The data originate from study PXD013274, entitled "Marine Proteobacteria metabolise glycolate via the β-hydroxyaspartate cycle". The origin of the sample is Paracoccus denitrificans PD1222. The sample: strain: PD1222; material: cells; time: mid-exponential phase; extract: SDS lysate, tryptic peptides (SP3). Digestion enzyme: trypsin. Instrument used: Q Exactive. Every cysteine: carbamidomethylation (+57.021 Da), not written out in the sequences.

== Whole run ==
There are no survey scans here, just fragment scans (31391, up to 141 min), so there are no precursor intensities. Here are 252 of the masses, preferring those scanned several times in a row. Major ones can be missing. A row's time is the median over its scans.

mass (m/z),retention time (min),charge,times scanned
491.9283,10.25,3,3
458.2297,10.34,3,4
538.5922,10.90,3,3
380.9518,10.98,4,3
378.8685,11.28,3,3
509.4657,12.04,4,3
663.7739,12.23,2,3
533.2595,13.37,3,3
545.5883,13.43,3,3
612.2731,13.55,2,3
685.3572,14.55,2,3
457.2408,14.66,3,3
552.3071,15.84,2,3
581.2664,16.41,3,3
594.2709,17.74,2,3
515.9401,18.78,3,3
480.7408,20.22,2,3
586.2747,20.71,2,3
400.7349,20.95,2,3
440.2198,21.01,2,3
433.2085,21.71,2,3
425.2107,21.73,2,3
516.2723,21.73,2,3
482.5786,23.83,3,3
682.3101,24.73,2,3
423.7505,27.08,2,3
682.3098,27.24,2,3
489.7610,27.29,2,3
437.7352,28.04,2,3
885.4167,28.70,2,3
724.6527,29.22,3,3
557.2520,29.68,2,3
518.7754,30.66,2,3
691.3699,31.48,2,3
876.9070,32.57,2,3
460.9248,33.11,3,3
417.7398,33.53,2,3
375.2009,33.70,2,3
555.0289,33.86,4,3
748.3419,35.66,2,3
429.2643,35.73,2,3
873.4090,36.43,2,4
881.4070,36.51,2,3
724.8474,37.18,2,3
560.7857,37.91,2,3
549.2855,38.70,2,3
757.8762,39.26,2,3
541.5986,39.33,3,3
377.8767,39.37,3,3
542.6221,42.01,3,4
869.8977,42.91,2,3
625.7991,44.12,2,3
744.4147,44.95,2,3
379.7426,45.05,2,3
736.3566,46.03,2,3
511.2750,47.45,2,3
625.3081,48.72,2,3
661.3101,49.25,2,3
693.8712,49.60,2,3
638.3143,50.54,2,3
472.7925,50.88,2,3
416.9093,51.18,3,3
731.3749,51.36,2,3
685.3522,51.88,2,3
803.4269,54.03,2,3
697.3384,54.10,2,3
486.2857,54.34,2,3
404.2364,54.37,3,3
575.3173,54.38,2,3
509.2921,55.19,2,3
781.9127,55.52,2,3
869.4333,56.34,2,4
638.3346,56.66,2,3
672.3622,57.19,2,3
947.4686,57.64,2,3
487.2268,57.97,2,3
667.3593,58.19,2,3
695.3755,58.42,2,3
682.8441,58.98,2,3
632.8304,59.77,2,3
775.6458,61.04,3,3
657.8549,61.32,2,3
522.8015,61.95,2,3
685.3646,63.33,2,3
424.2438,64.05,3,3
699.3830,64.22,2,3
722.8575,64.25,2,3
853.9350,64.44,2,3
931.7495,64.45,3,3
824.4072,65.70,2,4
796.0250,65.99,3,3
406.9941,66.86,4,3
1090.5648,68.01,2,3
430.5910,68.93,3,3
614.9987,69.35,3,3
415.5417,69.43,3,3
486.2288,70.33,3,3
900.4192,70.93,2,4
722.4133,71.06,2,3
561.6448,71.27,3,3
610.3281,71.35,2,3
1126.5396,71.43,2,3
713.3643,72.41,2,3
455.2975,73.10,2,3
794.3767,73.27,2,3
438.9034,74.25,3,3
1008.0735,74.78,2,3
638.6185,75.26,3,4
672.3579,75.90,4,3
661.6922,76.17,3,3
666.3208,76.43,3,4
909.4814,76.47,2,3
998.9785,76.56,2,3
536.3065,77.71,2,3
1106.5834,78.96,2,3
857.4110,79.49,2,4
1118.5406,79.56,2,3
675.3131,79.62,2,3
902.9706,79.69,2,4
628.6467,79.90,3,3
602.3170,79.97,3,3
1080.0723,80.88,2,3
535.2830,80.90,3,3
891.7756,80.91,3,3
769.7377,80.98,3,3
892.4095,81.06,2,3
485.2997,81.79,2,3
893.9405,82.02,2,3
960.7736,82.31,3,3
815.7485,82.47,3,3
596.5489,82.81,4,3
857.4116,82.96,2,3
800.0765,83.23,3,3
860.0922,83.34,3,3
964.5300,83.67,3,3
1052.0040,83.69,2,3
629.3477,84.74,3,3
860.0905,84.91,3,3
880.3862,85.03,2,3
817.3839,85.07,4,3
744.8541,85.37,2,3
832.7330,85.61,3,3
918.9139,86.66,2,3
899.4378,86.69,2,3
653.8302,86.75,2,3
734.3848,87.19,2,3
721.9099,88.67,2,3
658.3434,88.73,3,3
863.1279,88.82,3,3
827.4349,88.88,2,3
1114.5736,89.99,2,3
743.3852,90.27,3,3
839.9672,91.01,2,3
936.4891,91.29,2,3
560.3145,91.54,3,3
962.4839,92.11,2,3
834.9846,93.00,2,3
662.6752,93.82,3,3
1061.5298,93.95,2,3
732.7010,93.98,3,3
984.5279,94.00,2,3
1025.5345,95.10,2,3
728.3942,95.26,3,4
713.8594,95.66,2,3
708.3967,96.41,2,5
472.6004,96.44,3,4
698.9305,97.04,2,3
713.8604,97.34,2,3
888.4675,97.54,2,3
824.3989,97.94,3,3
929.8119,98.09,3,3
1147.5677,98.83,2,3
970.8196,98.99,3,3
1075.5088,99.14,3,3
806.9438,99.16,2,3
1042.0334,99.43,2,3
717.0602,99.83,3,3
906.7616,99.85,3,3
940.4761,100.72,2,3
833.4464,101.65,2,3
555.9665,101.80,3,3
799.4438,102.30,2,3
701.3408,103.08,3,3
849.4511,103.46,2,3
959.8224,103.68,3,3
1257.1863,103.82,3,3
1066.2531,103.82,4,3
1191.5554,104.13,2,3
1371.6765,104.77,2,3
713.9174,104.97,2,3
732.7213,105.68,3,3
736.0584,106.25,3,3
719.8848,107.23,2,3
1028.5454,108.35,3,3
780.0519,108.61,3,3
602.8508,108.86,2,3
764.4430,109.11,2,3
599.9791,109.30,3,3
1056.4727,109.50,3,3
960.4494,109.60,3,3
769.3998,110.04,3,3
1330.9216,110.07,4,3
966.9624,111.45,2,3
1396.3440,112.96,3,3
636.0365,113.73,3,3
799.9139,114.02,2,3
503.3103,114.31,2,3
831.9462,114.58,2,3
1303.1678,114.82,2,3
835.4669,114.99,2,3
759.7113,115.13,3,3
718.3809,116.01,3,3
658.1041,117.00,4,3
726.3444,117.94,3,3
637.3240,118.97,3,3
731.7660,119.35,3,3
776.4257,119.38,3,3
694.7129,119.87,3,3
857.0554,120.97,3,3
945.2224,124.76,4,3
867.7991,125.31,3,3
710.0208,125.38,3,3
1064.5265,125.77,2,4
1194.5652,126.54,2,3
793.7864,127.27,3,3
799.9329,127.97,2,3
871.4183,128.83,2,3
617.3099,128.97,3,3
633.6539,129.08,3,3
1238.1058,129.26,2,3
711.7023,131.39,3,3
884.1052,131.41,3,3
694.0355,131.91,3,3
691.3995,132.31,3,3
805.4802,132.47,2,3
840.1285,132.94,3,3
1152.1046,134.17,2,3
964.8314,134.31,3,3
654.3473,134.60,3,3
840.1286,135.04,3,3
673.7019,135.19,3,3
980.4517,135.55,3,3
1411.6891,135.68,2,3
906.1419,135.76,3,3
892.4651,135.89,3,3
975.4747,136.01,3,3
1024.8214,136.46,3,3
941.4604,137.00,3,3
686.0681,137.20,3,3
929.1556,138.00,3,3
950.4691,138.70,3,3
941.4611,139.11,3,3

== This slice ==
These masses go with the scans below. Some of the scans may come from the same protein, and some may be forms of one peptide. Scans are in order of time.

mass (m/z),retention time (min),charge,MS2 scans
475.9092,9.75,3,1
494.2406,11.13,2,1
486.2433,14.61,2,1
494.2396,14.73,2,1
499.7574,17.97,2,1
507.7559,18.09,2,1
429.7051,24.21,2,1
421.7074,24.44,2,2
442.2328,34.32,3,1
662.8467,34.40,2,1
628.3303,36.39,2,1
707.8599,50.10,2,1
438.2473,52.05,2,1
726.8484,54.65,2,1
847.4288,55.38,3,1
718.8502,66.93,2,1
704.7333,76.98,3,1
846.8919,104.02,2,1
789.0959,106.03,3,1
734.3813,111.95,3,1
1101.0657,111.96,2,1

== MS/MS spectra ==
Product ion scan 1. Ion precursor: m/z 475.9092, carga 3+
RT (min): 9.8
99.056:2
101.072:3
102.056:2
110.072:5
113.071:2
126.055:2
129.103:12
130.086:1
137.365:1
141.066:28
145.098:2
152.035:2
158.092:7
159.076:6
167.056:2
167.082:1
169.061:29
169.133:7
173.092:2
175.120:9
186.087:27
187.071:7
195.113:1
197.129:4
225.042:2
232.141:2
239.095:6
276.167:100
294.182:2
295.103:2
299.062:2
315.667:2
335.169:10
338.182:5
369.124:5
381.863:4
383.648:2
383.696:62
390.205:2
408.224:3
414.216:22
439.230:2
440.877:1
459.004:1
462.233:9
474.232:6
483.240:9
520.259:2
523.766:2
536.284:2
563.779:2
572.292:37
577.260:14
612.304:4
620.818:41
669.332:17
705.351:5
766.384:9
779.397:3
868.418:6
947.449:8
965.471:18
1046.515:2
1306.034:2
ID: ANPPVNQKDADTR [0.99]
Marked peaks: 101.072 (Imm-Q), 158.092 (a2), 159.076 (internal DA-CO), 169.061 (b2-NH3), 169.133 (internal PV-CO), 175.120 (y1), 186.087 (b2), 187.071 (internal DA), 195.113 (internal PP), 197.129 (internal PV), 276.167 (y2), 294.182 (internal PPV), 381.863 (y10^3), 408.224 (internal NPPV), 414.216 (y11^3), 439.230 (internal PVNQ), 462.233 (y4), 474.232 (y8^2), 523.766 (y9^2), 536.284 (internal PPVNQ), 563.779 (y10-NH3^2), 572.292 (y10^2), 577.260 (y5), 612.304 (y11-NH3^2), 620.818 (y11^2), 669.332 (y12-NH3^2), 705.351 (y6), 947.449 (y8), 1046.515 (y9)

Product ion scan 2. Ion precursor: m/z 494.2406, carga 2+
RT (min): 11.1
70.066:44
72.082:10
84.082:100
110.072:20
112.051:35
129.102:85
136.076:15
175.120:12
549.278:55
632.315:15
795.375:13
ID: KYM[Oxidation]PYNR [0.90]
Marked peaks: 70.066 (Imm-P), 84.082 (Imm-K-NH3), 136.076 (Imm-Y), 175.120 (y1), 549.278 (y4), 632.315 (y5-CH4SO), 795.375 (y6-CH4SO)

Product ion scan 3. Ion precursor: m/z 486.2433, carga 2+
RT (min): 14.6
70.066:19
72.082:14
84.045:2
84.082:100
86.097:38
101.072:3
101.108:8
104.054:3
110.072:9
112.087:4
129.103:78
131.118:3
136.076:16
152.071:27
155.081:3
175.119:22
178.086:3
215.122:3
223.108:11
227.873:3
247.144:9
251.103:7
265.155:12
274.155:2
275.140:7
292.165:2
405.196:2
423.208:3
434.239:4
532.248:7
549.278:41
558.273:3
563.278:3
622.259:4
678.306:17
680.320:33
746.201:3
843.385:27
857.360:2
ID: KYMPYNR [0.99]
Marked peaks: 70.066 (Imm-P), 84.082 (Imm-K-NH3), 101.108 (a1), 104.054 (Imm-M), 112.087 (Imm-R-NH3), 136.076 (Imm-Y), 175.119 (y1), 274.155 (b2-H2O), 275.140 (y4^2), 292.165 (b2), 405.196 (b3-H2O), 423.208 (b3), 532.248 (y4-NH3), 549.278 (y4), 680.320 (y5), 843.385 (y6)

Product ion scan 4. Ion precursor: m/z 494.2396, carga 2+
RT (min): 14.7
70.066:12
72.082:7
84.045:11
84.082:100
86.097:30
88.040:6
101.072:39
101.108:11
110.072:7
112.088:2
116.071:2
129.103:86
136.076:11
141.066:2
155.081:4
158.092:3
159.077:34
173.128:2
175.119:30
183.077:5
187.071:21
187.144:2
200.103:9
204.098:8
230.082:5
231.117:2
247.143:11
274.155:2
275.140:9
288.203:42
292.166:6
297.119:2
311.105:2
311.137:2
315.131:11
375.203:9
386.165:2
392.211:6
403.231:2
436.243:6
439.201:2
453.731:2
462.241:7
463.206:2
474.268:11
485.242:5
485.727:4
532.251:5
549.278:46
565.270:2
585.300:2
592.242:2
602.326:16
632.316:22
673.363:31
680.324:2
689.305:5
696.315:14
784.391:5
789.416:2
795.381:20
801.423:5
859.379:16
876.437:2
Against scan 3, the neutral mass is about 15.99 Da heavier. The peaks in common include that scan's b2, y1, y4 and y4^2. Shifted by that mass: that scan's b3 to 439.201, y5 to 696.315, y6 to 859.379.
ID: KYM[Oxidation]PYNR [0.99]
Marked peaks: 70.066 (Imm-P), 84.082 (Imm-K-NH3), 101.108 (a1), 112.088 (Imm-R-NH3), 136.076 (Imm-Y), 158.092 (y1-NH3), 175.119 (y1), 274.155 (b2-H2O), 275.140 (y4^2), 292.166 (b2), 375.203 (b3-CH4SO), 439.201 (b3), 462.241 (p-CH4SO^2), 485.727 (p-NH3^2), 532.251 (y4-NH3), 549.278 (y4), 632.316 (y5-CH4SO), 696.315 (y5), 795.381 (y6-CH4SO), 859.379 (y6)

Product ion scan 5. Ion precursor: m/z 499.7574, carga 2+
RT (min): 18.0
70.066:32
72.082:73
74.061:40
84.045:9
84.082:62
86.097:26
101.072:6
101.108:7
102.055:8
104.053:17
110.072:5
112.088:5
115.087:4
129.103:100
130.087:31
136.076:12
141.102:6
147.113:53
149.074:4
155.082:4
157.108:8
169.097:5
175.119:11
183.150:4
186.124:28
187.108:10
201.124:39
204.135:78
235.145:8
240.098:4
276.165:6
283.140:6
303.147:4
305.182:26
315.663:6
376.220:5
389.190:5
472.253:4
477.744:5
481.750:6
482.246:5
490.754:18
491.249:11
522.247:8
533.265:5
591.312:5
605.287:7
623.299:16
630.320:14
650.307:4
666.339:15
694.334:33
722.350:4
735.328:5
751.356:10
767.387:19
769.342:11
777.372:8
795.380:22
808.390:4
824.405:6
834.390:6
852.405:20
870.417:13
ID: RFSMTATGK [0.99]
Marked peaks: 74.061 (Imm-T), 84.082 (Imm-K-NH3), 101.108 (Imm-K), 104.053 (Imm-M), 112.088 (Imm-R-NH3), 129.103 (y1-H2O), 130.087 (y1-NH3), 147.113 (y1), 186.124 (y2-H2O), 187.108 (y2-NH3), 204.135 (y2), 303.147 (b5-H2O^2), 305.182 (y3), 376.220 (y4), 389.190 (b7-H2O^2), 490.754 (p-H2O^2), 491.249 (p-NH3^2), 522.247 (b4), 605.287 (b5-H2O), 623.299 (b5), 666.339 (a6), 694.334 (b6), 767.387 (a7), 777.372 (b7-H2O), 795.380 (b7), 824.405 (y8-H2O), 834.390 (b8-H2O), 852.405 (b8)

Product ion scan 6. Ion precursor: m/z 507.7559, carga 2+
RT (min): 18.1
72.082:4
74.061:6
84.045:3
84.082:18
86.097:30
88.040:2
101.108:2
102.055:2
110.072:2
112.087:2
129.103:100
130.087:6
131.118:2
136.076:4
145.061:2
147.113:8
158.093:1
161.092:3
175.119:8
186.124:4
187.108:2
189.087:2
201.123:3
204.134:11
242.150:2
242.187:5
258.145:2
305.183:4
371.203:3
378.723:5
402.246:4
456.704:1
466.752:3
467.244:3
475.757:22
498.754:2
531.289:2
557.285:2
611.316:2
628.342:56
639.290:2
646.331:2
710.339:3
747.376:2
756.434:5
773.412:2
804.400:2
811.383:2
Against scan 5, the neutral mass is about 16.00 Da heavier. Shared peaks include that scan's y1, y2 and y3. Shifted by that mass: scan 5's b5 to 639.290, b6 to 710.339, b7 to 811.383.
ID: RFSM[Oxidation]TATGK [0.90]
Marked peaks: 74.061 (Imm-T), 84.082 (Imm-K-NH3), 101.108 (Imm-K), 112.087 (Imm-R-NH3), 129.103 (y1-H2O), 130.087 (y1-NH3), 147.113 (y1), 186.124 (y2-H2O), 187.108 (y2-NH3), 204.134 (y2), 305.183 (y3), 475.757 (p-CH4SO^2), 498.754 (p-H2O^2), 639.290 (b5), 646.331 (b6-CH4SO), 710.339 (b6), 747.376 (b7-CH4SO), 804.400 (b8-CH4SO), 811.383 (b7)

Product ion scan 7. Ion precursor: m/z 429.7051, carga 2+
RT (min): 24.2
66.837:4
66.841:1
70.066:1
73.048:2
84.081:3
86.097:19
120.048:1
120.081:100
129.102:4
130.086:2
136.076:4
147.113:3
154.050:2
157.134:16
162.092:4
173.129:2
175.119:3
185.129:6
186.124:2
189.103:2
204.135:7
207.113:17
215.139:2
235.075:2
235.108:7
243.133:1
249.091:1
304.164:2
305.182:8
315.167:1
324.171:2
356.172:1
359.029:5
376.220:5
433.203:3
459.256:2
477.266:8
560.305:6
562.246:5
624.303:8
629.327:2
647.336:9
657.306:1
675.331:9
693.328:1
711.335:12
Relative to scan 6, the neutral mass is about 156.10 Da lighter. Shared peaks include scan 6's y1, y2 and y3.
ID: FSM[Oxidation]TATGK [0.99]
Marked peaks: 84.081 (Imm-K-NH3), 120.081 (Imm-F), 129.102 (y1-H2O), 130.086 (y1-NH3), 147.113 (y1), 186.124 (y2-H2O), 204.135 (y2), 207.113 (a2), 235.075 (internal SM[Oxidation]), 235.108 (b2), 249.091 (internal M[Oxidation]T), 305.182 (y3), 324.171 (y7-CH4SO^2), 356.172 (y7^2), 376.220 (y4), 459.256 (y5-H2O), 477.266 (y5), 560.305 (y6-CH4SO), 624.303 (y6), 647.336 (y7-CH4SO), 693.328 (y7-H2O), 711.335 (y7)

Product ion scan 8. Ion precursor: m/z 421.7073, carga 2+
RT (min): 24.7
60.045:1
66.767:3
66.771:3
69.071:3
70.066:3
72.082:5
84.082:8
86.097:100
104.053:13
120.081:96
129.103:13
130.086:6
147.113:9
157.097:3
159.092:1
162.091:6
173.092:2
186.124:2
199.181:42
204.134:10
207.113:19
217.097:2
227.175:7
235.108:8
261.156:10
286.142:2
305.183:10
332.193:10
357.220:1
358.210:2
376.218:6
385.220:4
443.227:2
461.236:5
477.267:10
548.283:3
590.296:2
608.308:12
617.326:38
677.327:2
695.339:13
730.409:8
Relative to scan 7, the neutral mass is about 16.00 Da lighter. Recurring here: scan 7's b2, y1, y2, y3, y4 and y5. Moved by the same mass: that scan's y6 to 608.308, y7 to 695.339.
ID: FSMTATGK [0.99]
Marked peaks: 60.045 (Imm-S), 84.082 (Imm-K-NH3), 104.053 (Imm-M), 120.081 (Imm-F), 129.103 (y1-H2O), 130.086 (y1-NH3), 147.113 (y1), 173.092 (internal TA), 186.124 (y2-H2O), 204.134 (y2), 207.113 (a2), 217.097 (b2-H2O), 235.108 (b2), 305.183 (y3), 358.210 (y4-H2O), 376.218 (y4), 477.267 (y5), 590.296 (y6-H2O), 608.308 (y6), 677.327 (y7-H2O), 695.339 (y7)

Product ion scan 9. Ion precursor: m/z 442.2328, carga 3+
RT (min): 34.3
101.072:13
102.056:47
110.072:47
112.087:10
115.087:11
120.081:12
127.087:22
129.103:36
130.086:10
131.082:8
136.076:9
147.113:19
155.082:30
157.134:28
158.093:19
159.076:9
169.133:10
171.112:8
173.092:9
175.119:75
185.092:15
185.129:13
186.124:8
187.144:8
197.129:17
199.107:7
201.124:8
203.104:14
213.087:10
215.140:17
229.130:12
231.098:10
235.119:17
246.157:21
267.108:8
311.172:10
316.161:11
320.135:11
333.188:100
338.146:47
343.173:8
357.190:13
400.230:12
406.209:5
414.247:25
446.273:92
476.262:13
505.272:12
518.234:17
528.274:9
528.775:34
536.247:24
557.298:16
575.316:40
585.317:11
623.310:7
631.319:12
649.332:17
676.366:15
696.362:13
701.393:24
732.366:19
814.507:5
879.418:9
ID: AEHPTLTELSAR [0.99]
Marked peaks: 102.056 (Imm-E), 110.072 (Imm-H), 112.087 (Imm-R-NH3), 131.082 (internal SA-CO), 158.093 (y1-NH3), 159.076 (internal SA), 171.112 (internal PT-CO), 173.092 (a2), 175.119 (y1), 187.144 (internal TL-CO), 197.129 (internal TL-H2O), 199.107 (internal PT), 201.124 (internal LS), 203.104 (internal TE-CO), 213.087 (internal TE-H2O), 215.140 (internal TL), 229.130 (y2-NH3), 231.098 (internal TE), 235.119 (internal HP), 246.157 (y2), 267.108 (internal EH), 316.161 (y3-NH3), 320.135 (b3-H2O), 333.188 (y3), 338.146 (b3), 446.273 (y4), 518.234 (b5-H2O), 536.247 (b5), 575.316 (y5), 631.319 (b6-H2O), 649.332 (b6), 676.366 (y6), 732.366 (b7-H2O), 879.418 (b8)

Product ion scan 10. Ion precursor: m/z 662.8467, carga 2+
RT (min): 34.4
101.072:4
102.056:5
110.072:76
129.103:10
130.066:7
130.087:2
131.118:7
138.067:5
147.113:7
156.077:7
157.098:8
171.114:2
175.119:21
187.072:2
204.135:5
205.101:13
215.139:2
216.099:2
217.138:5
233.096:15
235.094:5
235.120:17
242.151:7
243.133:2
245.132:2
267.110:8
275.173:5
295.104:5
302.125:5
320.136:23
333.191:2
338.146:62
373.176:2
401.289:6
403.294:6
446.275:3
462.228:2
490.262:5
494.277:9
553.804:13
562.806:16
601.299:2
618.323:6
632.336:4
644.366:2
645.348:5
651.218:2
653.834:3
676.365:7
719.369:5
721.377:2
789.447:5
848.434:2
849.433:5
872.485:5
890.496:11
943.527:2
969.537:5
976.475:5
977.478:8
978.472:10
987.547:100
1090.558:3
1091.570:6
The same neutral mass as scan 9, in a different charge state and at about the same time. The peaks in common include scan 9's b3, y1, y3, y4 and y6.
ID: AEHPTLTELSAR [0.99]
Marked peaks: 102.056 (Imm-E), 110.072 (Imm-H), 175.119 (y1), 215.139 (internal TL), 235.120 (internal HP), 243.133 (internal EL), 267.110 (internal EH), 320.136 (b3-H2O), 333.191 (y3), 338.146 (b3), 446.275 (y4), 494.277 (y9^2), 553.804 (y10-H2O^2), 562.806 (y10^2), 618.323 (y11-H2O^2), 676.365 (y6), 789.447 (y7), 872.485 (y8-H2O), 890.496 (y8), 969.537 (y9-H2O), 987.547 (y9)

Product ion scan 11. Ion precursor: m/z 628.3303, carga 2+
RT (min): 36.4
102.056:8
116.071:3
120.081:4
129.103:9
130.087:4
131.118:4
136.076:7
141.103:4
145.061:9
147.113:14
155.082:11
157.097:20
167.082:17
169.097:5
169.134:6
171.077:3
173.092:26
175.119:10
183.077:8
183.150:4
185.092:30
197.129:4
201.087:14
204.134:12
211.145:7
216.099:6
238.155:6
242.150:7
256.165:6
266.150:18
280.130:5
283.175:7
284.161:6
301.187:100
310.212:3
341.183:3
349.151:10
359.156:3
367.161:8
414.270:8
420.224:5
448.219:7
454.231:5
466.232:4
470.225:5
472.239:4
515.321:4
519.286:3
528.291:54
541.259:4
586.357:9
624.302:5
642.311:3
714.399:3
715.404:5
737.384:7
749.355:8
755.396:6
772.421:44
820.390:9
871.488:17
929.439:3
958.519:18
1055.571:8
ID: EAPSVGEATLPGK [0.99]
Marked peaks: 102.056 (a1), 129.103 (y1-H2O), 130.087 (y1-NH3), 141.103 (internal AP-CO), 147.113 (y1), 155.082 (internal PG), 157.097 (internal VG), 167.082 (internal PS-H2O), 169.097 (internal AP), 173.092 (a2), 183.077 (b2-H2O), 183.150 (internal LP-CO), 185.092 (internal PS), 201.087 (b2), 204.134 (y2), 211.145 (internal LP), 280.130 (b3-H2O), 283.175 (y3-H2O), 284.161 (y3-NH3), 301.187 (y3), 341.183 (internal PSVG), 359.156 (internal GEAT), 367.161 (b4-H2O), 414.270 (y4), 466.232 (b5-H2O), 470.225 (internal PSVGE), 515.321 (y5), 519.286 (y11-H2O^2), 528.291 (y11^2), 541.259 (b6), 586.357 (y6), 715.404 (y7), 755.396 (y8-NH3), 772.421 (y8), 871.488 (y9), 958.519 (y10), 1055.571 (y11)

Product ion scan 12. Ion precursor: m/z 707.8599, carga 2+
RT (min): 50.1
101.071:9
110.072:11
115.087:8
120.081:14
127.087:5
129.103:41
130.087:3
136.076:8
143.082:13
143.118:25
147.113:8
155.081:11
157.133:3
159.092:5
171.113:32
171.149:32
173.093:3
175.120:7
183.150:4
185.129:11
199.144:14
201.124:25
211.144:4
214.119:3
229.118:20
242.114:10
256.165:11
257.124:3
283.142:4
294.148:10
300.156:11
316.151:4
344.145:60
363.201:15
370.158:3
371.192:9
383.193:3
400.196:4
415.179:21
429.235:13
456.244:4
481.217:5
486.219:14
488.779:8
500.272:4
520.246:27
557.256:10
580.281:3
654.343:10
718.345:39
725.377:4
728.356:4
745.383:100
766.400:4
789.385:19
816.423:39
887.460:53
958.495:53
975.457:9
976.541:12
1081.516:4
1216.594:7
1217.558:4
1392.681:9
ID: LDDIAAAPIGDTSR [0.99]
Marked peaks: 115.087 (internal AA-CO), 143.082 (internal AA), 143.118 (internal IG-CO), 157.133 (internal IA-CO), 171.113 (internal IG), 175.120 (y1), 183.150 (internal PI-CO), 185.129 (internal IA), 201.124 (a2), 211.144 (internal PI), 214.119 (internal AAA), 229.118 (b2), 256.165 (internal IAA), 300.156 (internal DIA), 316.151 (a3), 344.145 (b3), 363.201 (y3), 371.192 (internal DIAA), 383.193 (internal PIGD), 400.196 (y8-NH3^2), 415.179 (internal DDIA), 728.356 (y7-NH3), 745.383 (y7), 816.423 (y8), 887.460 (y9), 958.495 (y10)

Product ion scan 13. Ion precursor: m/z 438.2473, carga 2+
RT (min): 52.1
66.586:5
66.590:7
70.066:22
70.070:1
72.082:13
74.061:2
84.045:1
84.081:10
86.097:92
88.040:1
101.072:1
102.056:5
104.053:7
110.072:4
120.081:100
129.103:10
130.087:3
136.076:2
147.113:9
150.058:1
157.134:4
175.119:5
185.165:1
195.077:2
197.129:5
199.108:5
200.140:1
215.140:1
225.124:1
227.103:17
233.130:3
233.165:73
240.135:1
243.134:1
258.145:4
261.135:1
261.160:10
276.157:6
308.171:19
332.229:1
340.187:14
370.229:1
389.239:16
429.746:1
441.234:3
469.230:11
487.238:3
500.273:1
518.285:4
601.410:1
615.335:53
ID: FLPELEK [0.85] or another sequence or form [0.15]
Marked peaks: 70.066 (Imm-P), 84.045 (Imm-E-H2O), 84.081 (Imm-K-NH3), 86.097 (Imm-L/I), 102.056 (Imm-E), 120.081 (Imm-F), 129.103 (y1-H2O), 130.087 (y1-NH3), 147.113 (y1), 199.108 (internal PE-CO), 215.140 (internal EL-CO), 225.124 (internal EL-H2O), 227.103 (internal PE), 233.165 (a2), 243.134 (internal EL), 258.145 (y2-H2O), 261.160 (b2), 276.157 (y2), 308.171 (y5^2), 340.187 (internal LPE), 389.239 (y3), 469.230 (internal PELE), 500.273 (y4-H2O), 518.285 (y4), 615.335 (y5)

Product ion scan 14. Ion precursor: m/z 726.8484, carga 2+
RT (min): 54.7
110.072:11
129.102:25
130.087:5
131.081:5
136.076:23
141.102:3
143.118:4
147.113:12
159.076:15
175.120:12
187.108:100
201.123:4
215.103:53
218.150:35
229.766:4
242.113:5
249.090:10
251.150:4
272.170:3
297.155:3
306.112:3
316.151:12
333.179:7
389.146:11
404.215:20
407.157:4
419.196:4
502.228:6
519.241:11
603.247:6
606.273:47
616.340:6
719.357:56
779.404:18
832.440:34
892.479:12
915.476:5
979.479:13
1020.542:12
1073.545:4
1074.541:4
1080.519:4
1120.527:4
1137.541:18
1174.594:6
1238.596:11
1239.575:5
ID: DVTGTM[Oxidation]ILSDADAK [0.99]
Marked peaks: 129.102 (y1-H2O), 130.087 (y1-NH3), 131.081 (internal TG-CO), 147.113 (y1), 159.076 (internal TG), 187.108 (a2), 201.123 (y2-NH3), 215.103 (b2), 218.150 (y2), 249.090 (internal TM[Oxidation]), 306.112 (internal GTM[Oxidation]), 316.151 (b3), 333.179 (y3), 404.215 (y4), 407.157 (internal TGTM[Oxidation]), 419.196 (internal GTM[Oxidation]I), 519.241 (y5), 603.247 (b6-H2O), 606.273 (y6), 719.357 (y7), 832.440 (y8), 915.476 (y9-CH4SO), 979.479 (y9), 1073.545 (y11-CH4SO), 1074.541 (y11-CH4SO isotope), 1080.519 (y10), 1120.527 (b11), 1137.541 (y11), 1174.594 (y12-CH4SO), 1238.596 (y12)

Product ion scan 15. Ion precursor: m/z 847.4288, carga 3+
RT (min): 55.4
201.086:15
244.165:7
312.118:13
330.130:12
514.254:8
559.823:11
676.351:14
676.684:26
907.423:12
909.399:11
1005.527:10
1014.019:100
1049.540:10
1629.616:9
ID: EAELAPPSEAGPASDAPIPNPRPTR [0.60] or another sequence or form [0.40]
Marked peaks: 201.086 (b2), 312.118 (b3-H2O), 330.130 (b3), 514.254 (b5), 559.823 (y10^2), 1014.019 (y20^2), 1049.540 (y21^2)

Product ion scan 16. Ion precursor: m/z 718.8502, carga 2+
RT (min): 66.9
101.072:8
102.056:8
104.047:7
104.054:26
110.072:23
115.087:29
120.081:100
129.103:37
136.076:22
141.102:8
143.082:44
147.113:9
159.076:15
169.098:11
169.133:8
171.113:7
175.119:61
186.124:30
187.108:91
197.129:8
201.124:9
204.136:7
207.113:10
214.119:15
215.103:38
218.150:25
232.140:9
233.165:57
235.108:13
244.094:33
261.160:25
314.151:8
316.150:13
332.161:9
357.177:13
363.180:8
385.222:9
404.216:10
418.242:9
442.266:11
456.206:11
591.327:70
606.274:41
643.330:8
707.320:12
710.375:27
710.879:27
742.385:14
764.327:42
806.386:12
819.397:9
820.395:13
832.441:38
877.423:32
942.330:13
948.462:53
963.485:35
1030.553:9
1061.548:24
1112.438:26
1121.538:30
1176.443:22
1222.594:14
Against scan 14, this peptide measures about 16.00 Da lighter. Recurring here: that scan's b2, b3, y1, y2, y4, y6 and y8. Shifted by that mass: that scan's y9 to 963.485, y11 to 1121.538, y12 to 1222.594.
ID: DVTGTMILSDADAK [0.99]
Marked peaks: 104.054 (Imm-M), 129.103 (y1-H2O), 147.113 (y1), 187.108 (a2), 201.124 (y2-NH3), 215.103 (b2), 218.150 (y2), 316.150 (b3), 404.216 (y4), 456.206 (b5-H2O), 606.274 (y6), 832.441 (y8), 963.485 (y9), 1121.538 (y11), 1222.594 (y12)

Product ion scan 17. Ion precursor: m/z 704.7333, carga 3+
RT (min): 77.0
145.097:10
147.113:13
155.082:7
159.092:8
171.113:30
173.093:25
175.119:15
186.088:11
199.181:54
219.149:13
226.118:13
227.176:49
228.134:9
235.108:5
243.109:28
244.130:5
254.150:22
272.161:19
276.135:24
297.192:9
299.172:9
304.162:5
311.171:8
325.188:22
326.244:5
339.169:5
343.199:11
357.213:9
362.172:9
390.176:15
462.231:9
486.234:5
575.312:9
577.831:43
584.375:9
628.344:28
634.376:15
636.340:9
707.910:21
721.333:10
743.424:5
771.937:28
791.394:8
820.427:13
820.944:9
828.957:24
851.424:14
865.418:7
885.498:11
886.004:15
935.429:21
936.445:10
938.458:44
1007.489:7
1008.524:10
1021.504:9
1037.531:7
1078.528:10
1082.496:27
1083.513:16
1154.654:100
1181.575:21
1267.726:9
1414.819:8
ID: VATALNGAFLPAAARPETTLK [0.99]
Marked peaks: 147.113 (y1), 171.113 (b2), 226.118 (internal ATA-H2O), 243.109 (internal NGA), 244.130 (internal ATA), 254.150 (b3-H2O), 272.161 (b3), 276.135 (internal GAF), 299.172 (internal ALN), 311.171 (internal PAAA), 325.188 (b4-H2O), 343.199 (b4), 357.213 (internal ATAL), 390.176 (internal NGAF), 577.831 (y11^2), 634.376 (y12^2), 707.910 (y13^2), 743.424 (y14^2), 771.937 (y15^2), 828.957 (y16^2), 885.498 (y17^2), 886.004 (y17^2 isotope), 1154.654 (y11), 1267.726 (y12), 1414.819 (y13)

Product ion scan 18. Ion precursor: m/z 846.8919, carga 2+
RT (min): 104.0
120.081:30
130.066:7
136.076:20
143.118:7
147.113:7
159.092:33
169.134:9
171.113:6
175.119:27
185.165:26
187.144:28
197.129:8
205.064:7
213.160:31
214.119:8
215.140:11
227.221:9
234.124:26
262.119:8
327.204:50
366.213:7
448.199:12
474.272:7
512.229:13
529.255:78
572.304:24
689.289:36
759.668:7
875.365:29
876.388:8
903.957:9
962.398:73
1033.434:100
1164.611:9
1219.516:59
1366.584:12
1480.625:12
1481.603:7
ID: LVNFWASWCPPCR [0.99]
Marked peaks: 120.081 (Imm-F), 159.092 (Imm-W), 175.119 (y1), 185.165 (a2), 213.160 (b2), 214.119 (internal VN), 234.124 (internal NF-CO), 262.119 (internal NF), 327.204 (b3), 448.199 (internal NFW), 474.272 (b4), 512.229 (y4-NH3), 529.255 (y4), 689.289 (y5), 875.365 (y6), 962.398 (y7), 1033.434 (y8), 1219.516 (y9), 1366.584 (y10), 1480.625 (y11)

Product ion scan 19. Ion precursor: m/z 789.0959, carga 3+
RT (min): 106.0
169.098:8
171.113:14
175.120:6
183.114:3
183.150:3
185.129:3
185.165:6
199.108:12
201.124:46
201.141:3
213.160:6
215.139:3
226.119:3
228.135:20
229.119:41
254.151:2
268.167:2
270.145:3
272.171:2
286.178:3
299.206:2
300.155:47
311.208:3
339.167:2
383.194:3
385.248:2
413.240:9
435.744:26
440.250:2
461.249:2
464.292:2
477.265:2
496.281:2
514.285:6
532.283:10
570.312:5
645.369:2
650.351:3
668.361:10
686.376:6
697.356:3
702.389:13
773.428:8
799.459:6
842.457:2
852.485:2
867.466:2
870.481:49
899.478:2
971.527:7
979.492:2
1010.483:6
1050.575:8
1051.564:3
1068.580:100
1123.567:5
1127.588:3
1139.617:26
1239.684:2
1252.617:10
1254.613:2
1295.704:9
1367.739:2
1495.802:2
ID: DIAITTALAEAGVAPTPAGIAQSAR [0.90]
Marked peaks: 169.098 (internal AP), 171.113 (internal VA), 175.120 (y1), 185.129 (internal IA), 199.108 (internal PT), 201.124 (a2), 215.139 (internal IT), 226.119 (internal PAG), 228.135 (internal AGV), 229.119 (b2), 268.167 (internal VAP), 270.145 (internal APT), 286.178 (internal AIT), 300.155 (b3), 385.248 (a4), 413.240 (b4), 435.744 (y9^2), 461.249 (y4), 477.265 (y10-H2O^2), 496.281 (b5-H2O), 514.285 (b5), 532.283 (y5), 570.312 (y12^2), 645.369 (y6), 668.361 (b7-H2O), 686.376 (b7), 702.389 (y7), 773.428 (y8), 799.459 (b8), 852.485 (b9-H2O), 867.466 (y19-NH3^2), 971.527 (y10), 1050.575 (y11-H2O), 1051.564 (y11-NH3), 1068.580 (y11), 1127.588 (b12), 1139.617 (y12), 1295.704 (y14), 1495.802 (b16)

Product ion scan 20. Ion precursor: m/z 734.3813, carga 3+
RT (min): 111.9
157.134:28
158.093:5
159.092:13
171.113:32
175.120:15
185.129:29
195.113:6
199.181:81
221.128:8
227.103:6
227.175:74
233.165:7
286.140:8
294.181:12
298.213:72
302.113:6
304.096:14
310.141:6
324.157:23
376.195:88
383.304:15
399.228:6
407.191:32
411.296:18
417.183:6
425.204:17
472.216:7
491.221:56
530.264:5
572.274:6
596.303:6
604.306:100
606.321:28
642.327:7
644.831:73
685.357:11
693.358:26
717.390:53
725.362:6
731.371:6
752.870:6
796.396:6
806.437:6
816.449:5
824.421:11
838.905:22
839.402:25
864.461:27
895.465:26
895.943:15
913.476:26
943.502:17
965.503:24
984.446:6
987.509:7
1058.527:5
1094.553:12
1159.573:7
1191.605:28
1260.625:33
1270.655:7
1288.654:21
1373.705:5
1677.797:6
ID: VAIDWGVTAPPETFIIDGSGR [0.99]
Marked peaks: 157.134 (internal AI-CO), 158.093 (y1-NH3), 159.092 (Imm-W), 171.113 (b2), 175.120 (y1), 185.129 (internal AI), 195.113 (internal PP), 199.181 (internal II-CO), 227.103 (internal PE), 227.175 (internal II), 286.140 (internal IDG), 302.113 (internal DW), 324.157 (internal PPE), 376.195 (y4), 399.228 (b4), 425.204 (internal PPET), 472.216 (internal IDWG), 491.221 (y5), 572.274 (internal PPETF), 596.303 (y11^2), 604.306 (y6), 642.327 (b6), 644.831 (y12^2), 685.357 (internal PPETFI), 717.390 (y7), 824.421 (b8-H2O), 864.461 (y8), 895.465 (b9-H2O), 913.476 (b9), 965.503 (y9), 1094.553 (y10), 1191.605 (y11), 1270.655 (y12-H2O), 1288.654 (y12)

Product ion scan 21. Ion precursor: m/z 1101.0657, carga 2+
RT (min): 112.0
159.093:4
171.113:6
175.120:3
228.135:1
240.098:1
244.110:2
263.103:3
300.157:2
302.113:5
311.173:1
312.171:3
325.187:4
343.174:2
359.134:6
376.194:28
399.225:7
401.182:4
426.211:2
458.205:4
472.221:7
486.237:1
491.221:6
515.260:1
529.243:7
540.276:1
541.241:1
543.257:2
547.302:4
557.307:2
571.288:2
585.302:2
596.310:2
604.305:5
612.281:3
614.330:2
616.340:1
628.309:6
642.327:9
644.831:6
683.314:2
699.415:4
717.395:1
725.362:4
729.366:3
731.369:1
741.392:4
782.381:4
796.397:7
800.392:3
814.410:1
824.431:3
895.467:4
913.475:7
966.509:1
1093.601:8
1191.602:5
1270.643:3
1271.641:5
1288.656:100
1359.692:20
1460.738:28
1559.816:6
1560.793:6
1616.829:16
The same neutral mass as scan 20, in a different charge state and at about the same time. Shared peaks include that scan's y4, y5, y6, y7, y11, y11^2, y12 and y12^2.
ID: VAIDWGVTAPPETFIIDGSGR [0.99]
Marked peaks: 159.093 (Imm-W), 171.113 (b2), 175.120 (y1), 244.110 (internal WG), 300.157 (internal AID), 302.113 (internal DW), 343.174 (internal WGV), 359.134 (internal DWG), 376.194 (y4), 399.225 (b4), 458.205 (internal DWGV), 472.221 (internal IDWG), 486.237 (internal AIDW), 491.221 (y5), 557.307 (a5), 585.302 (b5), 596.310 (y11^2), 604.305 (y6), 614.330 (a6), 642.327 (b6), 644.831 (y12^2), 717.395 (y7), 741.392 (b7), 824.431 (b8-H2O), 895.467 (b9-H2O), 913.475 (b9), 1191.602 (y11), 1270.643 (y12-H2O), 1271.641 (y12-H2O isotope), 1288.656 (y12), 1359.692 (y13), 1460.738 (y14), 1559.816 (y15), 1616.829 (y16)

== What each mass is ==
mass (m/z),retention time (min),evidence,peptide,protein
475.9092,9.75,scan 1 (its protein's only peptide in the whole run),ANPPVNQKDADTR,Uncharacterized protein (A1BBF5) (rests on one peptide)
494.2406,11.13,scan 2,KYM[Oxidation]PYNR,rpmI
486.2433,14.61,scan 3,KYMPYNR,rpmI
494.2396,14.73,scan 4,KYM[Oxidation]PYNR,rpmI
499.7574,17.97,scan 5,RFSMTATGK,rpmI
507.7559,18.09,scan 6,RFSM[Oxidation]TATGK,rpmI
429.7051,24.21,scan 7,FSM[Oxidation]TATGK,rpmI
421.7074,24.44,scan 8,FSMTATGK,rpmI
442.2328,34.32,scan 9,AEHPTLTELSAR,ccmG
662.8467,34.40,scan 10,AEHPTLTELSAR,ccmG
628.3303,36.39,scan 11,EAPSVGEATLPGK,ccmG
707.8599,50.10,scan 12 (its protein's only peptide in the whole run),LDDIAAAPIGDTSR,Fumarylacetoacetase-like C-terminal domain-containing protein (A1BB30) (rests on one peptide)
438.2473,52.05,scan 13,FLPELEK,ccmG
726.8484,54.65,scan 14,DVTGTM[Oxidation]ILSDADAK,rpmI
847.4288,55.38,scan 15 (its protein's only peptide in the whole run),EAELAPPSEAGPASDAPIPNPRPTR (uncertain),"Rubredoxin-type Fe(Cys)4 protein (A1B6P2), if the peptide is right (rests on one peptide)"
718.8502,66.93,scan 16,DVTGTMILSDADAK,rpmI
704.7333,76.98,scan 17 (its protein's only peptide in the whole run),VATALNGAFLPAAARPETTLK,Thiamine biosynthesis protein ThiS (A1AY13) (rests on one peptide)
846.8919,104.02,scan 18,LVNFWASWCPPCR,ccmG
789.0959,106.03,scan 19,DIAITTALAEAGVAPTPAGIAQSAR,-
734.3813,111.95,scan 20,VAIDWGVTAPPETFIIDGSGR,ccmG
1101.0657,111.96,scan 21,VAIDWGVTAPPETFIIDGSGR,ccmG

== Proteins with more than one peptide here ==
- Scans 2, 3, 4, 5, 6, 7, 8, 14 and 16: 4 peptides of Large ribosomal subunit protein bL35 (rpmI, A1B4C2). These scans cover residues 13-21, 43-56 and 60-66 of its 66 residues.
- Scans 9, 10, 11, 13, 18, 20 and 21: 5 peptides of Thiol:disulfide interchange protein DsbE homolog (ccmG, P52236). These scans cover residues 42-54, 69-93, 130-150 and 168-174 of its 179 residues.